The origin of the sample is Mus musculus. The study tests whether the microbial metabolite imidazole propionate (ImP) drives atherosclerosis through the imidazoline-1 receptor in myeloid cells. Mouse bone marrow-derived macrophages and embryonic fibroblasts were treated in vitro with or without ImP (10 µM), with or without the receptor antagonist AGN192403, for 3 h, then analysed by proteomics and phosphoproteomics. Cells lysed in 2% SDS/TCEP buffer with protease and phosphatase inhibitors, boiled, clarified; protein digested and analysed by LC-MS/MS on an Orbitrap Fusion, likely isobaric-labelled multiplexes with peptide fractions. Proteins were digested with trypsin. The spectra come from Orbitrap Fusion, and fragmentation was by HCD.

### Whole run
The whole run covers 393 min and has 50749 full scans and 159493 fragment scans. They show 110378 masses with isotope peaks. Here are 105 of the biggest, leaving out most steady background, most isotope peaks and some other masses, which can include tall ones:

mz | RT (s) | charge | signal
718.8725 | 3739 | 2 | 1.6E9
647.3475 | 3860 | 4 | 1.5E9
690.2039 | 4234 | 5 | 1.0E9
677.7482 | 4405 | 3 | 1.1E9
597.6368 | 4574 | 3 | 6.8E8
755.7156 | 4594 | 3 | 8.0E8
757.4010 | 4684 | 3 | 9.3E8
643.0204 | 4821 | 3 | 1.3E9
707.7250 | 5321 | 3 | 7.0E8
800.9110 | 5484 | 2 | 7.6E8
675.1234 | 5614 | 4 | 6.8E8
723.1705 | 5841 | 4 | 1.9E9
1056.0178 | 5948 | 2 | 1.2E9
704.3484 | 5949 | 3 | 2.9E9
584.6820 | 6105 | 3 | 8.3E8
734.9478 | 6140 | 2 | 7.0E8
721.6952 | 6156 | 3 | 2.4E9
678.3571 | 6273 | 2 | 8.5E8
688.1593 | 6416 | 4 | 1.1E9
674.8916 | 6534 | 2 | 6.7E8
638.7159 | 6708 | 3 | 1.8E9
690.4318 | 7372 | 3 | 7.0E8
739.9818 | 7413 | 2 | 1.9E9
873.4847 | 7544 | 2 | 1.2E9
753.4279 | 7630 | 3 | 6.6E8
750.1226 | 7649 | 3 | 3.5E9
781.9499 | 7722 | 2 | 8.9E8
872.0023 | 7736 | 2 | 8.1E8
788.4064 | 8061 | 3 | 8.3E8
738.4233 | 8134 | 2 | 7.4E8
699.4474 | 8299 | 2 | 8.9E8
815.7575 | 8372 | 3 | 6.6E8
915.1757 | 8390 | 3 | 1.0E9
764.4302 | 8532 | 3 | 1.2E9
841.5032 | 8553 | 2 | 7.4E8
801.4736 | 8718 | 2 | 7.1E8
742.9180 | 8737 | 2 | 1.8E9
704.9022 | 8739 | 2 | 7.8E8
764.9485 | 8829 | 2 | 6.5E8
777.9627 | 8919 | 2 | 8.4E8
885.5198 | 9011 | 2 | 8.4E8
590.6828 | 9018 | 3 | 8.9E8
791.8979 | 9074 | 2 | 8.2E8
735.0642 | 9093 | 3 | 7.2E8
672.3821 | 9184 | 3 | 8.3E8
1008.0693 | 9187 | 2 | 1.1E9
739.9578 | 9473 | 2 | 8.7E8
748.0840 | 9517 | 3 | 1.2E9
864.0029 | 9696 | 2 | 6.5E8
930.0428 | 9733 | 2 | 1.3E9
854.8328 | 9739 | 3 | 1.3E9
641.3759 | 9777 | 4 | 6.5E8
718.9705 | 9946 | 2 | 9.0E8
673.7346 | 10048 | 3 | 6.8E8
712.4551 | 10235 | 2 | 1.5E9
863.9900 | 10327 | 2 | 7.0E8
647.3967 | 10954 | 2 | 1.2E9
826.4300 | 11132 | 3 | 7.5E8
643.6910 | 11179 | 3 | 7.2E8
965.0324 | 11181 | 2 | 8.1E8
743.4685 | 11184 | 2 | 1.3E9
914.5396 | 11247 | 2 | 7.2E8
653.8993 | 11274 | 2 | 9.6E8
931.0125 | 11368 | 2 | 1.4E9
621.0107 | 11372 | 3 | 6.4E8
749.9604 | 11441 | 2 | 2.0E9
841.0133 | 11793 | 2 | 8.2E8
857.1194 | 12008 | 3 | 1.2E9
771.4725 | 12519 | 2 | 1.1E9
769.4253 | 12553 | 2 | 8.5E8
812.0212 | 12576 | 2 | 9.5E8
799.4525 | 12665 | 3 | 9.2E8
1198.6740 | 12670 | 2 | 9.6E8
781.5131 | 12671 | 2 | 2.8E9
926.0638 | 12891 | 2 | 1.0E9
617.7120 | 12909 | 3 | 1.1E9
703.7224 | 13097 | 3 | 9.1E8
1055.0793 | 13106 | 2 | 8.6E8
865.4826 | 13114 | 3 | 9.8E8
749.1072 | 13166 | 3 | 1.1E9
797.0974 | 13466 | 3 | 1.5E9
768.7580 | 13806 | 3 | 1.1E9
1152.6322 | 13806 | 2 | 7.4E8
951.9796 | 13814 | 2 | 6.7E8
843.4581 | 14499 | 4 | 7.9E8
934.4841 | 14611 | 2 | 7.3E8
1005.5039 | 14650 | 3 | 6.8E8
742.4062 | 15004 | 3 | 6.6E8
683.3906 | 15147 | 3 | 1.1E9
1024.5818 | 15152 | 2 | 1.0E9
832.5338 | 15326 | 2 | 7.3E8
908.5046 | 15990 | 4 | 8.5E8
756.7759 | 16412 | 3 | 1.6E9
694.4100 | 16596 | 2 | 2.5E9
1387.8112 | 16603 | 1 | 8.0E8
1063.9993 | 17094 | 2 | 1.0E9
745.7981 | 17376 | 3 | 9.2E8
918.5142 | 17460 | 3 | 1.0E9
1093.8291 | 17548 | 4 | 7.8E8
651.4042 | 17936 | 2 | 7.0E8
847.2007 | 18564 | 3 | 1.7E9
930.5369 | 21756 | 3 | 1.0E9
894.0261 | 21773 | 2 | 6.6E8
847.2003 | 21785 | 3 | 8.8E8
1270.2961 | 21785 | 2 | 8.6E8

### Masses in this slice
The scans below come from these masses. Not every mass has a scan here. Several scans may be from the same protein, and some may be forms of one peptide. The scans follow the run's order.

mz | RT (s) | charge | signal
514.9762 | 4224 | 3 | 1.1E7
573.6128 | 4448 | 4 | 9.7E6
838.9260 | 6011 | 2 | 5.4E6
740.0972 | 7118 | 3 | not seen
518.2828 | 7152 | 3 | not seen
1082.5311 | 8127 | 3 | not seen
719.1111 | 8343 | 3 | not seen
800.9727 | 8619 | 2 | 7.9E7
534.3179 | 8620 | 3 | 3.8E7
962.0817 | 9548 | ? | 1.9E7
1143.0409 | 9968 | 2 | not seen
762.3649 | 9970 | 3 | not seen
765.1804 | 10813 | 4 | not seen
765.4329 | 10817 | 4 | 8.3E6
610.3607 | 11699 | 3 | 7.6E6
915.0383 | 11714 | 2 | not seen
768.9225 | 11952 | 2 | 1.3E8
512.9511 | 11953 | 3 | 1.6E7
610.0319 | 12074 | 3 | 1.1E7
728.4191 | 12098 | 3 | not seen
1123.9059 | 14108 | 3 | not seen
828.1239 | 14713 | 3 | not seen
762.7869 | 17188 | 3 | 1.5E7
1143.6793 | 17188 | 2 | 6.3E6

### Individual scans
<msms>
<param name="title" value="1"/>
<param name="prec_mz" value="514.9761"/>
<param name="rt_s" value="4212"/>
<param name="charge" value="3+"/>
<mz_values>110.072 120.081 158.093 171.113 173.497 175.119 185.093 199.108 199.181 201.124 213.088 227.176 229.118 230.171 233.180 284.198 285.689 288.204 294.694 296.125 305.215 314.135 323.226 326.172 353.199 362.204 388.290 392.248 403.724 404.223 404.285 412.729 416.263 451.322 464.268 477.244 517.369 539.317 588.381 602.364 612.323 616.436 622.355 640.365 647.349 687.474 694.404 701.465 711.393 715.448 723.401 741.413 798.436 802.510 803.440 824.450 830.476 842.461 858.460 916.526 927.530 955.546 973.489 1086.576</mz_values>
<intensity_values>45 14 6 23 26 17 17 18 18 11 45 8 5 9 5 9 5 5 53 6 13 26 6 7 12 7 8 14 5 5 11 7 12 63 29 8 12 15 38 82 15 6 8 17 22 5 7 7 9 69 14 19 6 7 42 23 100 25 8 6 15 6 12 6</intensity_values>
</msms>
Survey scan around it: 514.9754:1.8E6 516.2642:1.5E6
ID: [+304.2071]-SFTTTIHK[+304.2071] (0.99)
Assignments: [(451.322, "y1"), (588.381, "y2"), (294.694, "y2 2+"), (701.465, "y3"), (802.510, "y4"), (392.248, "b1"), (539.317, "b2"), (640.365, "b3"), (741.413, "b4"), (842.461, "b5"), (955.546, "b6"), (622.355, "b3-H2O"), (723.401, "b4-H2O"), (824.450, "b5-H2O"), (110.072, "H immonium"), (120.081, "F immonium"), (305.215, "cleaved tag")]

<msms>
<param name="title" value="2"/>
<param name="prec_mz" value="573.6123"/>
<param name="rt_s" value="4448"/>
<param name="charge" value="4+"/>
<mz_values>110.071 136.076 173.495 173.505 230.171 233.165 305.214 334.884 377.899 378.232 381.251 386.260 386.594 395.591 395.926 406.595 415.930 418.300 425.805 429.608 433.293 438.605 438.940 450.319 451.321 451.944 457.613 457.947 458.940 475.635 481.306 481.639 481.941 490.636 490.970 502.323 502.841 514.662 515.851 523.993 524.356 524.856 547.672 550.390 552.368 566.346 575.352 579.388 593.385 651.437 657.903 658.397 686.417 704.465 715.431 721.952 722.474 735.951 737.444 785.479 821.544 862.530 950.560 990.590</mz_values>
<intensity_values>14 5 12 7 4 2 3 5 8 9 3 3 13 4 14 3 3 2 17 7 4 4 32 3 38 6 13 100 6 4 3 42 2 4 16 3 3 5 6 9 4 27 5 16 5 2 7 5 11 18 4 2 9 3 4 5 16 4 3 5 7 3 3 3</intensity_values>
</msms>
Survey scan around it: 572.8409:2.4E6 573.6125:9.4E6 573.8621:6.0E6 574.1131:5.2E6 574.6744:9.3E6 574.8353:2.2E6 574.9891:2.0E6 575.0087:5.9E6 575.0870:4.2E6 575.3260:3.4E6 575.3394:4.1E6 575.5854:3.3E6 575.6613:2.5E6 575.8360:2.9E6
ID: [+304.2071]-LK[+304.2071]PTHEGVVATVK[+304.2071] (0.99)
Assignments: [(451.321, "y1"), (550.390, "y2"), (651.437, "y3"), (722.474, "y4"), (821.544, "y5"), (418.300, "b1"), (425.805, "b2 2+"), (524.856, "b4 2+"), (593.385, "b5 2+"), (395.926, "b5 3+"), (657.903, "b6 2+"), (438.940, "b6 3+"), (686.417, "b7 2+"), (457.947, "b7 3+"), (735.951, "b8 2+"), (490.970, "b8 3+"), (785.479, "b9 2+"), (523.993, "b9 3+"), (547.672, "b10 3+"), (704.465, "y4-H2O"), (515.851, "b4-H2O 2+"), (862.530, "b11-H2O 2+"), (110.071, "H immonium"), (305.214, "cleaved tag")]

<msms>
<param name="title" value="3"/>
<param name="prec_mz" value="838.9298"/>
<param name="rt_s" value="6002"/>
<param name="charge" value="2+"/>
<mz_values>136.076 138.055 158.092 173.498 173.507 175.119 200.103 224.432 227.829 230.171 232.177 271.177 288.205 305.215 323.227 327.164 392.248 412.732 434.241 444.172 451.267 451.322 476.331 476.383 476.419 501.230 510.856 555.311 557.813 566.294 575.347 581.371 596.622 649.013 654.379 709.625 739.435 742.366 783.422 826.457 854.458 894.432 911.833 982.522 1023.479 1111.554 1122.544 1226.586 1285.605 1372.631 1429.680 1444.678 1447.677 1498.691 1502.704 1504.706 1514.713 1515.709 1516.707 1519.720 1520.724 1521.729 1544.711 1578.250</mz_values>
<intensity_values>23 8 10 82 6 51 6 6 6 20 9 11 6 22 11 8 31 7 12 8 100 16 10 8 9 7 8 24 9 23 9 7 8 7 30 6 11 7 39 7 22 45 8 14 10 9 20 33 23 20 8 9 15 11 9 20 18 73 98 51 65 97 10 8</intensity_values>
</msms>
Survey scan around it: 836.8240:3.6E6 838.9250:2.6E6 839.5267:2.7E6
ID: [+304.2071]-SYVEAQEDYLR (0.99)
Assignments: [(175.119, "y1"), (288.205, "y2"), (451.267, "y3"), (566.294, "y4"), (894.432, "y7"), (1023.479, "y8"), (1122.544, "y9"), (1285.605, "y10"), (392.248, "b1"), (555.311, "b2"), (654.379, "b3"), (783.422, "b4"), (854.458, "b5"), (982.522, "b6"), (1111.554, "b7"), (1226.586, "b8"), (158.092, "y1-NH3"), (271.177, "y2-NH3"), (434.241, "y3-NH3"), (1372.631, "b9-NH3"), (200.103, "int(AQ)"), (444.172, "int(AQED)"), (136.076, "Y immonium"), (305.215, "cleaved tag")]

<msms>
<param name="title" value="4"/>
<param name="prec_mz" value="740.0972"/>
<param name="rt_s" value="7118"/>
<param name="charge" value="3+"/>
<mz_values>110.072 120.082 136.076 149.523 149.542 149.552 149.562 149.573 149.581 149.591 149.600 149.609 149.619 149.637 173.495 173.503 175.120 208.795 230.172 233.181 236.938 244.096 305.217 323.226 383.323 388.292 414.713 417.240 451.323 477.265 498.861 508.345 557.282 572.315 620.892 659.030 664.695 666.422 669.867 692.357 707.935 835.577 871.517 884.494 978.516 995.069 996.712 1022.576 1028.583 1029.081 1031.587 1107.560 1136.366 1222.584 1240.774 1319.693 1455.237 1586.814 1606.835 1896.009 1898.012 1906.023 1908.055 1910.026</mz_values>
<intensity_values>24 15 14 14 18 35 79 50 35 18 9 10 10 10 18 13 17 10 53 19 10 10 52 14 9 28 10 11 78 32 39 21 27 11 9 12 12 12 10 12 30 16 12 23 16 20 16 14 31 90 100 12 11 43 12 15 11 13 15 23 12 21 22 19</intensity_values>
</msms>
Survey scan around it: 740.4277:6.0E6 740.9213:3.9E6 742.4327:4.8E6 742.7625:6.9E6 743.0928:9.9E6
ID: [+304.2071]-GDASTLEEDLK[+304.2071]K[+304.2071] (0.90)
Assignments: [(451.323, "y1"), (996.712, "y3"), (498.861, "y3 2+"), (1240.774, "y5"), (620.892, "y5 2+"), (871.517, "y10 2+"), (477.265, "b2"), (978.516, "b7"), (1107.560, "b8"), (1222.584, "b9"), (884.494, "b11 2+"), (305.217, "cleaved tag")]

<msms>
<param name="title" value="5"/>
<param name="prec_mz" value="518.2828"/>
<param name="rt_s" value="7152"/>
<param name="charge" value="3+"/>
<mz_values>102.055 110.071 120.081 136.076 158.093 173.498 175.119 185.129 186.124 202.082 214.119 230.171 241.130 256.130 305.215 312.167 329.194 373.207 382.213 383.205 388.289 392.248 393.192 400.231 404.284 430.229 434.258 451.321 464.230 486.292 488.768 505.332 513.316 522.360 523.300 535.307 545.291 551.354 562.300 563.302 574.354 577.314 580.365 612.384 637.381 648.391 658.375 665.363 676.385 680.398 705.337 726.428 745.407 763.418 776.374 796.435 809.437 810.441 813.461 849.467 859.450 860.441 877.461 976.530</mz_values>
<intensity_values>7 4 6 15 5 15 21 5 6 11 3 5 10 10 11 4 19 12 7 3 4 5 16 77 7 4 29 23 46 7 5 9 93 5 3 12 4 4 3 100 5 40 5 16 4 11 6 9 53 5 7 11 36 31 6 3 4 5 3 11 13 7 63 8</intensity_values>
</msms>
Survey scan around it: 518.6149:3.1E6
ID: [+304.2071]-EELSNVLAAM[+15.9949]R (0.99)
Assignments: [(175.119, "y1"), (393.192, "y3"), (464.230, "y4"), (577.314, "y5"), (434.258, "b1"), (563.302, "b2"), (676.385, "b3"), (763.418, "b4"), (877.461, "b5"), (976.530, "b6"), (158.093, "y1-NH3"), (329.194, "y3-CH4SO"), (400.231, "y4-CH4SO"), (513.316, "y5-CH4SO"), (612.384, "y6-CH4SO"), (726.428, "y7-CH4SO"), (813.461, "y8-CH4SO"), (430.229, "y8-H2O 2+"), (545.291, "b2-H2O"), (658.375, "b3-H2O"), (745.407, "b4-H2O"), (859.450, "b5-H2O"), (860.441, "b5-NH3"), (535.307, "a2"), (648.391, "a3"), (849.467, "a5"), (185.129, "int(LA)"), (186.124, "int(NV-CO)"), (202.082, "int(SN)"), (214.119, "int(NV)"), (102.055, "E immonium"), (305.215, "cleaved tag")]

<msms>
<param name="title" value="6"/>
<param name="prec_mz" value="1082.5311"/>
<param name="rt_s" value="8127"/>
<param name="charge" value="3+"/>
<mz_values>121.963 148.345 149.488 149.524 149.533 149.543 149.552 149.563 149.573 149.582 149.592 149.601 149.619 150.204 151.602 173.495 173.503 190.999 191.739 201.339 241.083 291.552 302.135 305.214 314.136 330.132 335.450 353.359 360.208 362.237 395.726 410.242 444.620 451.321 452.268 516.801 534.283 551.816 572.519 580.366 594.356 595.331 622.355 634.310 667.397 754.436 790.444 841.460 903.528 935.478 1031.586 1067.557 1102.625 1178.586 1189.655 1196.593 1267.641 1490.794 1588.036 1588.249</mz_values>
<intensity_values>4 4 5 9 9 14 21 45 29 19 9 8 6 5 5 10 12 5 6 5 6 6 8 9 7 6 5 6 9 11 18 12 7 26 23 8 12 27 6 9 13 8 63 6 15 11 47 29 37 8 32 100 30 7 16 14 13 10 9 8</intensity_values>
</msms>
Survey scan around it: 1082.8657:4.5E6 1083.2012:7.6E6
ID: [+304.2071]-GPYPALQASETAEETEAEPESSSEK[+304.2071] (0.99)
Assignments: [(451.321, "y1"), (580.366, "y2"), (667.397, "y3"), (754.436, "y4"), (841.460, "y5"), (1067.557, "y7"), (534.283, "y7 2+"), (1196.593, "y8"), (1267.641, "y9"), (362.237, "b1"), (622.355, "b3"), (790.444, "b5"), (903.528, "b6"), (1031.586, "b7"), (1102.625, "b8"), (1189.655, "b9"), (1490.794, "b12"), (1178.586, "y8-H2O"), (594.356, "a3"), (302.135, "int(ETA)"), (314.136, "int(PES)"), (330.132, "int(AEE)"), (410.242, "int(PALQ)"), (305.214, "cleaved tag")]

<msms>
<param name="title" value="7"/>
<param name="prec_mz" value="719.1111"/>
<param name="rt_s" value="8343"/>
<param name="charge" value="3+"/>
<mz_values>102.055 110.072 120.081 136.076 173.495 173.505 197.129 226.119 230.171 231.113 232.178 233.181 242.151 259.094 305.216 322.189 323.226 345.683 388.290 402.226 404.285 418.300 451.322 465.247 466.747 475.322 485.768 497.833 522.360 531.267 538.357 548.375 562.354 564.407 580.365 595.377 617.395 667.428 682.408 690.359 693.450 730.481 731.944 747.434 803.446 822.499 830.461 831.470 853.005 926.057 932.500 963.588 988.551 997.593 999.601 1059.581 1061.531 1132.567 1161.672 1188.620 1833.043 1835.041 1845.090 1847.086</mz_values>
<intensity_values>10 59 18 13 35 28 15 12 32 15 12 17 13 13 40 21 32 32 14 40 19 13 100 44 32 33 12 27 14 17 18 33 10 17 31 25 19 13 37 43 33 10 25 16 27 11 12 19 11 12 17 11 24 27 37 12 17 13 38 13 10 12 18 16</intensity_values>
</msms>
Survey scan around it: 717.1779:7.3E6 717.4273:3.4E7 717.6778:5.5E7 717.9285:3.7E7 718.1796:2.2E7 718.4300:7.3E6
ID: [+304.2071]-GLSK[+304.2071]PLEELEK[+304.2071] (0.98)
Assignments: [(451.322, "y1"), (580.365, "y2"), (693.450, "y3"), (822.499, "y4"), (1161.672, "y7"), (475.322, "b2"), (562.354, "b3"), (497.833, "b4 2+"), (667.428, "b7 2+"), (731.944, "b8 2+"), (853.005, "b10 2+"), (617.395, "int(SK[+304.2071]P)"), (730.481, "int(LSK[+304.2071]P)"), (102.055, "E immonium"), (305.216, "cleaved tag")]

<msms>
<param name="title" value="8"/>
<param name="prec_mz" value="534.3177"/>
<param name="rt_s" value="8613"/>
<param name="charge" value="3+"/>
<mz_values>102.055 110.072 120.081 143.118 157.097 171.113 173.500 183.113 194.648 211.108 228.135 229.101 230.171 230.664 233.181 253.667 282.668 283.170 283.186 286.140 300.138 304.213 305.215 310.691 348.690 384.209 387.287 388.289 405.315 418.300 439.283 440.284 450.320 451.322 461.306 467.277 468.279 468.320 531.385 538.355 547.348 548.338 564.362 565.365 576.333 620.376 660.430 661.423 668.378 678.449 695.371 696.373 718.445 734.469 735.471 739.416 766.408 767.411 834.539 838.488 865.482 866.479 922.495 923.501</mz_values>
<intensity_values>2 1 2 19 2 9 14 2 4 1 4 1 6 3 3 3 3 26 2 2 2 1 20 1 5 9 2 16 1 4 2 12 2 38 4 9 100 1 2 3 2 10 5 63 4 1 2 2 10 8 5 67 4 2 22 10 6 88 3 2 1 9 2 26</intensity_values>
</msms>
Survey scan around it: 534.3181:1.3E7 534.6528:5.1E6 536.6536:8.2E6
ID: [+304.2071]-YPMAVGLNK[+304.2071] (0.99)
Assignments: [(451.322, "y1"), (565.365, "y2"), (283.186, "y2 2+"), (678.449, "y3"), (735.471, "y4"), (834.539, "y5"), (468.279, "b1"), (696.373, "b3"), (767.411, "b4"), (866.479, "b5"), (923.501, "b6"), (548.338, "y2-NH3"), (661.423, "y3-NH3"), (718.445, "y4-NH3"), (440.284, "a1"), (668.378, "a3"), (739.416, "a4"), (838.488, "a5"), (143.118, "int(AV-CO)"), (157.097, "int(VG)"), (171.113, "int(AV)"), (228.135, "int(LN)"), (229.101, "int(PM)"), (300.138, "int(PMA)"), (305.215, "cleaved tag")]

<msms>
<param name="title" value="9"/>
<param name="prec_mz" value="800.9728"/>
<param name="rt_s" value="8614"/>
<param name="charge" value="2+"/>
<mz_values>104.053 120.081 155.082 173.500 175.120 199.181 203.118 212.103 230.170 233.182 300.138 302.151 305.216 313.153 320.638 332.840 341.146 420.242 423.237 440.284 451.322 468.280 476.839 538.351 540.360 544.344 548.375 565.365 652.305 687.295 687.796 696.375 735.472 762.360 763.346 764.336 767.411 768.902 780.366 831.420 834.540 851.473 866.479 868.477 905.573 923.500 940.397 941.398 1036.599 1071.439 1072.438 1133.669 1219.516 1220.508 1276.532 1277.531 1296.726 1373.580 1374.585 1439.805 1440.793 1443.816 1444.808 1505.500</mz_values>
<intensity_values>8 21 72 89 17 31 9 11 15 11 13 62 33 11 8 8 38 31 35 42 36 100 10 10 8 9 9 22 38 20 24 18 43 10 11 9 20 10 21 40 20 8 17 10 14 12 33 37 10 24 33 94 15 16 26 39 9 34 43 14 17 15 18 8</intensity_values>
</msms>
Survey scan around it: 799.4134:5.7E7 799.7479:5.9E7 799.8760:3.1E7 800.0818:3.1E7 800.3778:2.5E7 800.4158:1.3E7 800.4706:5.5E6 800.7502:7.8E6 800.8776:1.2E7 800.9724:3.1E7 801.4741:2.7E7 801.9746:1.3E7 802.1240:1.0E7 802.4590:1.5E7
Same neutral mass as scan 8, at another charge and at about the same time. The peaks in common include scan 8's b3, b4, b5, b6, y1, y2, y4 and y5.
ID: [+304.2071]-YPMAVGLNK[+304.2071] (0.99)
Assignments: [(451.322, "y1"), (565.365, "y2"), (735.472, "y4"), (834.540, "y5"), (905.573, "y6"), (1133.669, "y8"), (468.280, "b1"), (696.375, "b3"), (767.411, "b4"), (866.479, "b5"), (923.500, "b6"), (440.284, "a1"), (300.138, "int(PMA)"), (104.053, "M immonium"), (305.216, "cleaved tag")]

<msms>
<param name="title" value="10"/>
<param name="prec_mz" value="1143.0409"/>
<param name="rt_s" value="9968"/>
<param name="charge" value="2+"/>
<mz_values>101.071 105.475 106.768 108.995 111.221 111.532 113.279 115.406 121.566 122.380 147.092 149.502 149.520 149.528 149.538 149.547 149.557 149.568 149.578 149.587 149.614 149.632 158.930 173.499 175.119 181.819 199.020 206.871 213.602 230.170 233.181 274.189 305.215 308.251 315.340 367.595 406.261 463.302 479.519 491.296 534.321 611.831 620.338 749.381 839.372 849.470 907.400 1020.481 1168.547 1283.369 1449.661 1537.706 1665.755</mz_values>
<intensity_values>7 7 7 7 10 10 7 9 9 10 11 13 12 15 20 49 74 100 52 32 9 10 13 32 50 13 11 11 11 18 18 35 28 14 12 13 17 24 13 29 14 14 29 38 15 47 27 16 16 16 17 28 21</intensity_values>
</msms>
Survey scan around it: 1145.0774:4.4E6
ID: [+304.2071]-WEESGPQFITNC[+57.0215]EEVR (0.99)
Assignments: [(175.119, "y1"), (274.189, "y2"), (907.400, "y7"), (1020.481, "y8"), (1665.755, "y14"), (491.296, "b1"), (620.338, "b2"), (749.381, "b3"), (463.302, "a1"), (101.071, "Q immonium"), (305.215, "cleaved tag")]

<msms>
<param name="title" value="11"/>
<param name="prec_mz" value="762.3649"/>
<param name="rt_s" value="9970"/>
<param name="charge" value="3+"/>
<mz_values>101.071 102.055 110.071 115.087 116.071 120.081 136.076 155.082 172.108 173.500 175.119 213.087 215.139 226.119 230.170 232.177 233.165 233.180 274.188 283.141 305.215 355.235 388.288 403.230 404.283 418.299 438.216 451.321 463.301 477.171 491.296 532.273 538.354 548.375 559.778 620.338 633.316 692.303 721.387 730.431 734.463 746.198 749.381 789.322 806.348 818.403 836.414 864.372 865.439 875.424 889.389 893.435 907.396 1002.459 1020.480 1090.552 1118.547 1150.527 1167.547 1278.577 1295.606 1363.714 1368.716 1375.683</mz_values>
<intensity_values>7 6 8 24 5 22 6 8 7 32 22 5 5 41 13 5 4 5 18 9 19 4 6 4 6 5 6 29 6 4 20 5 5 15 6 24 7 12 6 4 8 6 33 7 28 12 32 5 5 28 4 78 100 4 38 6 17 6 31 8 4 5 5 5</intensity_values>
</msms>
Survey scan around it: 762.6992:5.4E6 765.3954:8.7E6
Same neutral mass as scan 10, in a different charge state and at about the same time. The peaks in common include that scan's b1, b2, b3, y1, y2, y7 and y8.
ID: [+304.2071]-WEESGPQFITNC[+57.0215]EEVR (0.99)
Assignments: [(175.119, "y1"), (274.188, "y2"), (403.230, "y3"), (532.273, "y4"), (692.303, "y5"), (806.348, "y6"), (907.396, "y7"), (1020.480, "y8"), (1167.547, "y9"), (1295.606, "y10"), (491.296, "b1"), (620.338, "b2"), (749.381, "b3"), (836.414, "b4"), (893.435, "b5"), (1118.547, "b7"), (789.322, "y6-NH3"), (889.389, "y7-H2O"), (1150.527, "y9-NH3"), (1278.577, "y10-NH3"), (818.403, "b4-H2O"), (875.424, "b5-H2O"), (463.301, "a1"), (721.387, "a3"), (865.439, "a5"), (1090.552, "a7"), (155.082, "int(GP)"), (215.139, "int(IT)"), (226.119, "int(PQ)"), (283.141, "int(GPQ)"), (101.071, "Q immonium"), (102.055, "E immonium"), (120.081, "F immonium"), (305.215, "cleaved tag")]

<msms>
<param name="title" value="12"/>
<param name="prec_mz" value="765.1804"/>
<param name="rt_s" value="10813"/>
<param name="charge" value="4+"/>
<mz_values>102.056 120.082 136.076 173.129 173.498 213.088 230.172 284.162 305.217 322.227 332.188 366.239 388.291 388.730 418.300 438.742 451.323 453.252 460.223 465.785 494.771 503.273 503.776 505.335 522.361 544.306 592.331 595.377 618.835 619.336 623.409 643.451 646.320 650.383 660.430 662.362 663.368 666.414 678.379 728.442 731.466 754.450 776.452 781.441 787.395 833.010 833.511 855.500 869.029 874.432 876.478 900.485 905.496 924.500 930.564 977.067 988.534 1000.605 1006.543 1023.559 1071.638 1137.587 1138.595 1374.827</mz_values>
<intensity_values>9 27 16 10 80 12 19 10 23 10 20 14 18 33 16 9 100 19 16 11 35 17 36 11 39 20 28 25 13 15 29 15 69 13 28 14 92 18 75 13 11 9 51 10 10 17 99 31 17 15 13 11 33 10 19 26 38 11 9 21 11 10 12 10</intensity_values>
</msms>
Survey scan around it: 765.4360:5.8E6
ID: [+304.2071]-GTEAIETVSEAPLK[+304.2071]VEEAGSK[+304.2071] (0.99)
Assignments: [(451.323, "y1"), (595.377, "y3"), (666.414, "y4"), (924.500, "y6"), (728.442, "y8 2+"), (833.511, "y10 2+"), (869.029, "y11 2+"), (977.067, "y13 2+"), (592.331, "b3"), (663.368, "b4"), (776.452, "b5"), (905.496, "b6"), (1006.543, "b7"), (503.776, "y7-NH3 2+"), (988.534, "b7-H2O"), (643.451, "int(PLK[+304.2071])"), (1000.605, "int(PLK[+304.2071]VEE)"), (102.056, "E immonium"), (305.217, "cleaved tag")]
Looks chimeric with: [+304.2071]-STGGAPTFNVTVTMTAK[+304.2071] (3+), giving y2 522.361, y3 623.409, b5 678.379, y4 754.450, y5 855.500, b7 876.478, b9 1137.587

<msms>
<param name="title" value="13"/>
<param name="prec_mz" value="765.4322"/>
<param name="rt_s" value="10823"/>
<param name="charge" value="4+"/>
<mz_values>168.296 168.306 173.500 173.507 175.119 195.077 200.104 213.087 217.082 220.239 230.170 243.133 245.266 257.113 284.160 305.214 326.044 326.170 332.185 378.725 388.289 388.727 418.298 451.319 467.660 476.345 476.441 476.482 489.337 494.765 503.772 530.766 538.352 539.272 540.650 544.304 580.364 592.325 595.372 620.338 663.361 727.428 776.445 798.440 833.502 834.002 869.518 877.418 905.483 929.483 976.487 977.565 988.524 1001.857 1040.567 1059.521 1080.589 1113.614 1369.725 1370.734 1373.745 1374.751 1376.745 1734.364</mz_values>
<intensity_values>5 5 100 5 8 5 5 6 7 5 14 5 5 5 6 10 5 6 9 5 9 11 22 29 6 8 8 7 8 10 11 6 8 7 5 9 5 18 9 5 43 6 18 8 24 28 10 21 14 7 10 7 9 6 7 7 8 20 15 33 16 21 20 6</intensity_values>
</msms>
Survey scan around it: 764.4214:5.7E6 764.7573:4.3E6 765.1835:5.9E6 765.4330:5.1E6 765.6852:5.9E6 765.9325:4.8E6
ID: [+304.2071]-GTEAIETVSEAPLK[+304.2071]VEEAGSK[+304.2071] isolated at M+1 (0.90)
Assignments: [(451.319, "y1"), (538.352, "y2"), (595.372, "y3"), (833.502, "y10 2+"), (592.325, "b3"), (663.361, "b4"), (776.445, "b5"), (905.483, "b6"), (503.772, "y7-NH3 2+"), (988.524, "b7-H2O"), (305.214, "cleaved tag"), (834.002, "y10 2+ 13C")]

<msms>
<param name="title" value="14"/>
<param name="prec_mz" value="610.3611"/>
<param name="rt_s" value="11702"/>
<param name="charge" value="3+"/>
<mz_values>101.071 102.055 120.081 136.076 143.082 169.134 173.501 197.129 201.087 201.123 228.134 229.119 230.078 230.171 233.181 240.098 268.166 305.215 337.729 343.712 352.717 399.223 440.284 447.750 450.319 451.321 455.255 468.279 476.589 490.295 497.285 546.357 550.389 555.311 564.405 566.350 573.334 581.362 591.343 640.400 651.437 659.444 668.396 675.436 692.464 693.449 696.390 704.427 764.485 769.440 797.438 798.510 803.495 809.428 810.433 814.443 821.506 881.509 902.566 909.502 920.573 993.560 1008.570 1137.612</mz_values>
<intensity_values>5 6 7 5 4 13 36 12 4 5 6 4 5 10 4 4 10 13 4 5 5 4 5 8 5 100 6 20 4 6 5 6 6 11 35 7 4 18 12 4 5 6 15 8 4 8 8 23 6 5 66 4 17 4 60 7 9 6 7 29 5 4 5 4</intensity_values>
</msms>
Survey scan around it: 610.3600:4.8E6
ID: [+304.2071]-YLN[+0.9840]NVVEQLK[+304.2071] (0.95)
Assignments: [(451.321, "y1"), (564.405, "y2"), (692.464, "y3"), (821.506, "y4"), (920.573, "y5"), (468.279, "b1"), (581.362, "b2"), (696.390, "b3"), (810.433, "b4"), (909.502, "b5"), (1008.570, "b6"), (1137.612, "b7"), (675.436, "y3-NH3"), (803.495, "y4-H2O"), (902.566, "y5-H2O"), (440.284, "a1"), (668.396, "a3"), (881.509, "a5"), (201.123, "int(LN[+0.9840]-CO)"), (229.119, "int(LN[+0.9840])"), (230.078, "int(N[+0.9840]N)"), (101.071, "Q immonium"), (102.055, "E immonium"), (136.076, "Y immonium"), (305.215, "cleaved tag")]

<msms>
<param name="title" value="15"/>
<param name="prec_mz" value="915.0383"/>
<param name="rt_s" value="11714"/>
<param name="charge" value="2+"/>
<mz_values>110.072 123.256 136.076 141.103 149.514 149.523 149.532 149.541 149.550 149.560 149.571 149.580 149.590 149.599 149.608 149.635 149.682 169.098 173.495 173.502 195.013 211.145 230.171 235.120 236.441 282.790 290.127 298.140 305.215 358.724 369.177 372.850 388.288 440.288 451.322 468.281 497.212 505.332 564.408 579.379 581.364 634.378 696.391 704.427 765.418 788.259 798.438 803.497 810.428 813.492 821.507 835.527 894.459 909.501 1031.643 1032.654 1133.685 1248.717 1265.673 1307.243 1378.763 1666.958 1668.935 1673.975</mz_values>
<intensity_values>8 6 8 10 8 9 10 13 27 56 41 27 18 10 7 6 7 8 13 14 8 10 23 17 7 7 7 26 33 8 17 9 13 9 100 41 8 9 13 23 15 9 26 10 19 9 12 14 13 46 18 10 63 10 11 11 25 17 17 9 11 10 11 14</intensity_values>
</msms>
Same neutral mass as scan 14, in a different charge state and at about the same time. Shared peaks include scan 14's b1, b2, b3, b4, b5, y1, y2 and y4.
ID: [+304.2071]-YLN[+0.9840]NVVEQLK[+304.2071] (0.99)
Assignments: [(451.322, "y1"), (564.408, "y2"), (821.507, "y4"), (1133.685, "y7"), (1248.717, "y8"), (468.281, "b1"), (581.364, "b2"), (696.391, "b3"), (810.428, "b4"), (909.501, "b5"), (1265.673, "b8"), (1378.763, "b9"), (803.497, "y4-H2O"), (440.288, "a1"), (136.076, "Y immonium"), (305.215, "cleaved tag")]

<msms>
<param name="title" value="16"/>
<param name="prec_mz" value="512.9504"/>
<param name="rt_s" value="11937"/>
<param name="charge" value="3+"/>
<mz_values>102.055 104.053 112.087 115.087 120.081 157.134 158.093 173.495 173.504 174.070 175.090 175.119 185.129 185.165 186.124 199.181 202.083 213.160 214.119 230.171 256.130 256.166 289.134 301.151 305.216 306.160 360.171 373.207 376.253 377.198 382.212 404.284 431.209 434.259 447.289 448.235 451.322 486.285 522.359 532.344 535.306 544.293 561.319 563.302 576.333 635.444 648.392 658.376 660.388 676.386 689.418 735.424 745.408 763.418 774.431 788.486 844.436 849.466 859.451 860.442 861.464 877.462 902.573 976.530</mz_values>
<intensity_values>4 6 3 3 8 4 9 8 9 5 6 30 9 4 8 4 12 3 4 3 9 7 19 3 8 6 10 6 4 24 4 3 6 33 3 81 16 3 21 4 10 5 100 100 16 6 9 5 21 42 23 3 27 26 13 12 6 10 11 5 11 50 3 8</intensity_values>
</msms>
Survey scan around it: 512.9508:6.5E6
Against scan 5, the neutral mass is about 16.00 Da lighter. Recurring here: scan 5's b1, b2, b3, b4, b5, b6 and y1. Shifted by that mass: scan 5's y3 to 377.198, y4 to 448.235, y5 to 561.319.
ID: [+304.2071]-EELSNVLAAMR (0.99)
Assignments: [(175.119, "y1"), (306.160, "y2"), (377.198, "y3"), (448.235, "y4"), (561.319, "y5"), (660.388, "y6"), (774.431, "y7"), (861.464, "y8"), (434.259, "b1"), (563.302, "b2"), (676.386, "b3"), (763.418, "b4"), (877.462, "b5"), (976.530, "b6"), (158.093, "y1-NH3"), (289.134, "y2-NH3"), (360.171, "y3-NH3"), (431.209, "y4-NH3"), (544.293, "y5-NH3"), (844.436, "y8-NH3"), (658.376, "b3-H2O"), (745.408, "b4-H2O"), (859.451, "b5-H2O"), (860.442, "b5-NH3"), (535.306, "a2"), (648.392, "a3"), (735.424, "a4"), (849.466, "a5"), (157.134, "int(LA-CO)"), (185.129, "int(LA)"), (185.165, "int(VL-CO)"), (186.124, "int(NV-CO)"), (202.083, "int(SN)"), (213.160, "int(VL)"), (214.119, "int(NV)"), (256.166, "int(LAA)"), (301.151, "int(SNV)"), (102.055, "E immonium"), (104.053, "M immonium"), (112.087, "R-NH3 immonium"), (305.216, "cleaved tag")]

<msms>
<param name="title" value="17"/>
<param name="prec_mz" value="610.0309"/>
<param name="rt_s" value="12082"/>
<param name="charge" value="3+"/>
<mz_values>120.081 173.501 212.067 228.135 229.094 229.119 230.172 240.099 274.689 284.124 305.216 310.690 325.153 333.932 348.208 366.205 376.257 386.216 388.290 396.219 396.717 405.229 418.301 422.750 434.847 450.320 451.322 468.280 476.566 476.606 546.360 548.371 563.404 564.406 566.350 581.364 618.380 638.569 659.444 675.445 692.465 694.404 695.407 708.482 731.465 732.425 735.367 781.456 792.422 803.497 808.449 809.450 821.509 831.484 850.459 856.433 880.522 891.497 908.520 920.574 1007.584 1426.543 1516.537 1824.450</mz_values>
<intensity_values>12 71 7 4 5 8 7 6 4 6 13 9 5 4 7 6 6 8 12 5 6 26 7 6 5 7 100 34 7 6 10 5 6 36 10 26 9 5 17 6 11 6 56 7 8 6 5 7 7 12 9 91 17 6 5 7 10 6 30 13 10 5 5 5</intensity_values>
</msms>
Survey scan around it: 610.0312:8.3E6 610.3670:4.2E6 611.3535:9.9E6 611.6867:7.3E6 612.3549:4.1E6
Relative to scan 14, the neutral mass is about 0.99 Da lighter. Recurring here: that scan's b1, b2, y1, y2, y3, y4 and y5. Shifted by that mass: that scan's b3 to 695.407, b4 to 809.450, b5 to 908.520, b6 to 1007.584.
ID: [+304.2071]-YLNNVVEQLK[+304.2071] (0.99)
Assignments: [(451.322, "y1"), (564.406, "y2"), (692.465, "y3"), (821.509, "y4"), (920.574, "y5"), (468.280, "b1"), (581.364, "b2"), (695.407, "b3"), (809.450, "b4"), (908.520, "b5"), (1007.584, "b6"), (675.445, "y3-NH3"), (803.497, "y4-H2O"), (792.422, "b4-NH3"), (891.497, "b5-NH3"), (781.456, "a4"), (880.522, "a5"), (228.135, "int(LN)"), (229.094, "int(NN)"), (229.119, "int(VE)"), (305.216, "cleaved tag")]

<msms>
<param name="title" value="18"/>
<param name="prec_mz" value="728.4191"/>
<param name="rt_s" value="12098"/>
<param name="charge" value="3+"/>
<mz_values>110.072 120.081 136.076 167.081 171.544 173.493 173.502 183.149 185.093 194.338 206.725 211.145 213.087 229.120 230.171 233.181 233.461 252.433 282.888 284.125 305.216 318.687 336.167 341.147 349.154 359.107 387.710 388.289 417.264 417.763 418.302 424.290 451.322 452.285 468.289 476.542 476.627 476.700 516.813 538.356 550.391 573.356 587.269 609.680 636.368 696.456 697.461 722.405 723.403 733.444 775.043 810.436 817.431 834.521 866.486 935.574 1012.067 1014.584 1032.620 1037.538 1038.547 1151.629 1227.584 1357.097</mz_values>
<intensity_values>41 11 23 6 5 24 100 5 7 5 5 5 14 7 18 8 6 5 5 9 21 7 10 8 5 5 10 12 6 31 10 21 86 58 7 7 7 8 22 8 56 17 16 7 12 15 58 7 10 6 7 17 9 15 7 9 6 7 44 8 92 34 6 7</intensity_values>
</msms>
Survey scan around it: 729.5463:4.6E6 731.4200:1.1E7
ID: [+304.2071]-FPSSSLDIPTHFVK[+304.2071] (0.99)
Assignments: [(451.322, "y1"), (550.391, "y2"), (697.461, "y3"), (834.521, "y4"), (417.763, "y4 2+"), (935.574, "y5"), (468.289, "y5 2+"), (1032.620, "y6"), (516.813, "y6 2+"), (573.356, "y7 2+"), (866.486, "y13 2+"), (452.285, "b1"), (636.368, "b3"), (723.403, "b4"), (810.436, "b5"), (1038.547, "b7"), (1151.629, "b8"), (817.431, "b12 2+"), (424.290, "a1"), (167.081, "int(PS-H2O)"), (183.149, "int(IP-CO)"), (185.093, "int(PS)"), (211.145, "int(IP)"), (229.120, "int(LD)"), (336.167, "int(PTH)"), (587.269, "int(PSSSLD)"), (110.072, "H immonium"), (120.081, "F immonium"), (305.216, "cleaved tag")]

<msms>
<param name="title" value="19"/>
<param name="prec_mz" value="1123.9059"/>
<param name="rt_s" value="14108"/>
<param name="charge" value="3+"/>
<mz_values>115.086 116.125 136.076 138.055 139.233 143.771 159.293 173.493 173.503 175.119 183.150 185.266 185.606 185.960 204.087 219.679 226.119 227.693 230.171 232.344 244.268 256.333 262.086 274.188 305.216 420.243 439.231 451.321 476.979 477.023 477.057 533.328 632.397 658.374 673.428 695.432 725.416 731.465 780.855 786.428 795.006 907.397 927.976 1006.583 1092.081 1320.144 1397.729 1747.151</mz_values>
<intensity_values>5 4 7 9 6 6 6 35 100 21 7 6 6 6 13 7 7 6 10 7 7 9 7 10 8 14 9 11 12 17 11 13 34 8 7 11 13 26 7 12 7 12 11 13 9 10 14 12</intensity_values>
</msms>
Against scan 11, this peptide measures about 1084.62 Da heavier. The peaks in common include that scan's y1, y2 and y7.
ID: [+304.2071]-DLVVPEK[+304.2071]WEESGPQFITNC[+57.0215]EEVR (0.90)
Assignments: [(175.119, "y1"), (274.188, "y2"), (907.397, "y7"), (1320.144, "y19 2+"), (420.243, "b1"), (533.328, "b2"), (632.397, "b3"), (731.465, "b4"), (695.432, "b7 2+"), (305.216, "cleaved tag")]

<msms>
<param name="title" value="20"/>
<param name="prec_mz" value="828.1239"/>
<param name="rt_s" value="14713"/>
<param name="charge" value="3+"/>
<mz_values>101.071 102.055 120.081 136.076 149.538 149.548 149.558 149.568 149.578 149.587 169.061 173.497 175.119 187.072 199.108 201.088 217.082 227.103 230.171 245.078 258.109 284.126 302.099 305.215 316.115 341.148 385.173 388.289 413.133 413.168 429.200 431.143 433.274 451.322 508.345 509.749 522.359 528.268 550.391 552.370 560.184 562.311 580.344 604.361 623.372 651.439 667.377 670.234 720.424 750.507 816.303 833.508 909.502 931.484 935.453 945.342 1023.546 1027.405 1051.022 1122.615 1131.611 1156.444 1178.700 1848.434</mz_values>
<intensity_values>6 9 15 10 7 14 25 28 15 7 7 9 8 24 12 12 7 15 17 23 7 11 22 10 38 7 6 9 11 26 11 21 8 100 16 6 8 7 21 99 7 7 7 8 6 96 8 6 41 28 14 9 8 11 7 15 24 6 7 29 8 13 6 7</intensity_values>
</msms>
ID: [+304.2071]-QFSLENVPEGELLPDGK[+304.2071] isolated at M+2 (0.99)
Assignments: [(451.322, "y1"), (508.345, "y2"), (623.372, "y3"), (720.424, "y4"), (833.508, "y5"), (433.274, "b1"), (580.344, "b2"), (667.377, "b3"), (909.502, "b5"), (1023.546, "b6"), (1122.615, "b7"), (284.126, "int(PEG)"), (316.115, "int(EGE)"), (413.168, "int(PEGE)"), (429.200, "int(EGEL)"), (101.071, "Q immonium"), (102.055, "E immonium"), (120.081, "F immonium"), (305.215, "cleaved tag")]

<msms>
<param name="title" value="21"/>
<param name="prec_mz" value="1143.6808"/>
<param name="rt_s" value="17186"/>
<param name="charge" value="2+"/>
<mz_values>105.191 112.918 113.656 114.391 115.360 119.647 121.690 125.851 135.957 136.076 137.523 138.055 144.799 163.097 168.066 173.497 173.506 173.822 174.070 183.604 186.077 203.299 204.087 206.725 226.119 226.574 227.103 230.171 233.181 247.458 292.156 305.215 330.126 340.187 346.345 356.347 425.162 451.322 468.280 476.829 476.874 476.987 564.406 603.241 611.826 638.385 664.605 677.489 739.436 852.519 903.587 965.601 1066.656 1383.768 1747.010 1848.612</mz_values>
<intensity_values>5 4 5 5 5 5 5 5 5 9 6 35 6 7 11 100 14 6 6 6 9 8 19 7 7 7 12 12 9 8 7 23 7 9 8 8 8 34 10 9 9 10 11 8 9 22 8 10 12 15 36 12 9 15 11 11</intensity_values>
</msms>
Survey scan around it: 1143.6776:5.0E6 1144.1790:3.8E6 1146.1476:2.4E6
ID: [+304.2071]-YGLTLLTTTDPELIK[+304.2071] (0.99)
Assignments: [(451.322, "y1"), (564.406, "y2"), (677.489, "y3"), (903.587, "y5"), (468.280, "b1"), (638.385, "b3"), (739.436, "b4"), (852.519, "b5"), (965.601, "b6"), (1066.656, "b7"), (1383.768, "b10"), (340.187, "int(PEL)"), (136.076, "Y immonium"), (305.215, "cleaved tag")]

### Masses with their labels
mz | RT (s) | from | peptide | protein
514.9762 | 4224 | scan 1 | [+304.2071]-SFTTTIHK[+304.2071] | Mad2l1
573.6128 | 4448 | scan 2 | [+304.2071]-LK[+304.2071]PTHEGVVATVK[+304.2071] | Ncor2
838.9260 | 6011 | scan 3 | [+304.2071]-SYVEAQEDYLR | Ncor2
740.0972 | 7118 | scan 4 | [+304.2071]-GDASTLEEDLK[+304.2071]K[+304.2071] | Ddhd2
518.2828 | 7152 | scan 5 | [+304.2071]-EELSNVLAAM[+15.9949]R | Rpl36
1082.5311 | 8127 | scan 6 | [+304.2071]-GPYPALQASETAEETEAEPESSSEK[+304.2071] | Ddhd2
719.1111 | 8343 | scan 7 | [+304.2071]-GLSK[+304.2071]PLEELEK[+304.2071] | Ncor2
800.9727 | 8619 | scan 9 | [+304.2071]-YPMAVGLNK[+304.2071] | Rpl36
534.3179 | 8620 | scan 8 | [+304.2071]-YPMAVGLNK[+304.2071] | Rpl36
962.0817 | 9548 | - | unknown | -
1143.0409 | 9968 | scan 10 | [+304.2071]-WEESGPQFITNC[+57.0215]EEVR | Mad2l1
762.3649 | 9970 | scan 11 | [+304.2071]-WEESGPQFITNC[+57.0215]EEVR | Mad2l1
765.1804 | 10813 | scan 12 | [+304.2071]-GTEAIETVSEAPLK[+304.2071]VEEAGSK[+304.2071] | Ncor2
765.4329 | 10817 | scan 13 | [+304.2071]-GTEAIETVSEAPLK[+304.2071]VEEAGSK[+304.2071] isolated at M+1 | Ncor2
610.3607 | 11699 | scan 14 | [+304.2071]-YLN[+0.9840]NVVEQLK[+304.2071] | Mad2l1
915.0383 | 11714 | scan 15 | [+304.2071]-YLN[+0.9840]NVVEQLK[+304.2071] | Mad2l1
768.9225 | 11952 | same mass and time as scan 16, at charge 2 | [+304.2071]-EELSNVLAAMR | Rpl36
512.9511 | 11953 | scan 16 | [+304.2071]-EELSNVLAAMR | Rpl36
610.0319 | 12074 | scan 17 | [+304.2071]-YLNNVVEQLK[+304.2071] | Mad2l1
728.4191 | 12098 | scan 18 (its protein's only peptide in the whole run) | [+304.2071]-FPSSSLDIPTHFVK[+304.2071] | Pole2 (rests on one peptide)
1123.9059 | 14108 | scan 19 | [+304.2071]-DLVVPEK[+304.2071]WEESGPQFITNC[+57.0215]EEVR | Mad2l1
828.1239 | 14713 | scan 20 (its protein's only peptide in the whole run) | [+304.2071]-QFSLENVPEGELLPDGK[+304.2071] isolated at M+2 | N4bp1 (rests on one peptide)
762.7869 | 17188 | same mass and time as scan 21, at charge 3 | [+304.2071]-YGLTLLTTTDPELIK[+304.2071] | Mad2l1
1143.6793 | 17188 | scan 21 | [+304.2071]-YGLTLLTTTDPELIK[+304.2071] | Mad2l1

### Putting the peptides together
- Scans 1, 10, 11, 14, 15, 17, 19 and 21: 5 peptides of Mitotic spindle assembly checkpoint protein MAD2A (Mad2l1, Q9Z1B5). These scans cover residues 49-73, 160-182 and 185-192 of its 205 residues.
- Scans 2, 3, 7, 12 and 13: 4 peptides of Nuclear receptor corepressor 2 (Ncor2, Q9WU42). These scans cover residues 879-899, 1329-1339, 1377-1389 and 2024-2034 of its 2472 residues.
- Scans 4 and 6: 2 peptides of Triacylglycerol hydrolase DDHD2 (Ddhd2, Q80Y98). These scans cover residues 385-396 and 593-617 of its 699 residues.
- Scans 5, 8, 9 and 16: 2 peptides of Large ribosomal subunit protein eL36 (Rpl36, P47964). These scans cover residues 5-13 and 88-98 of its 105 residues.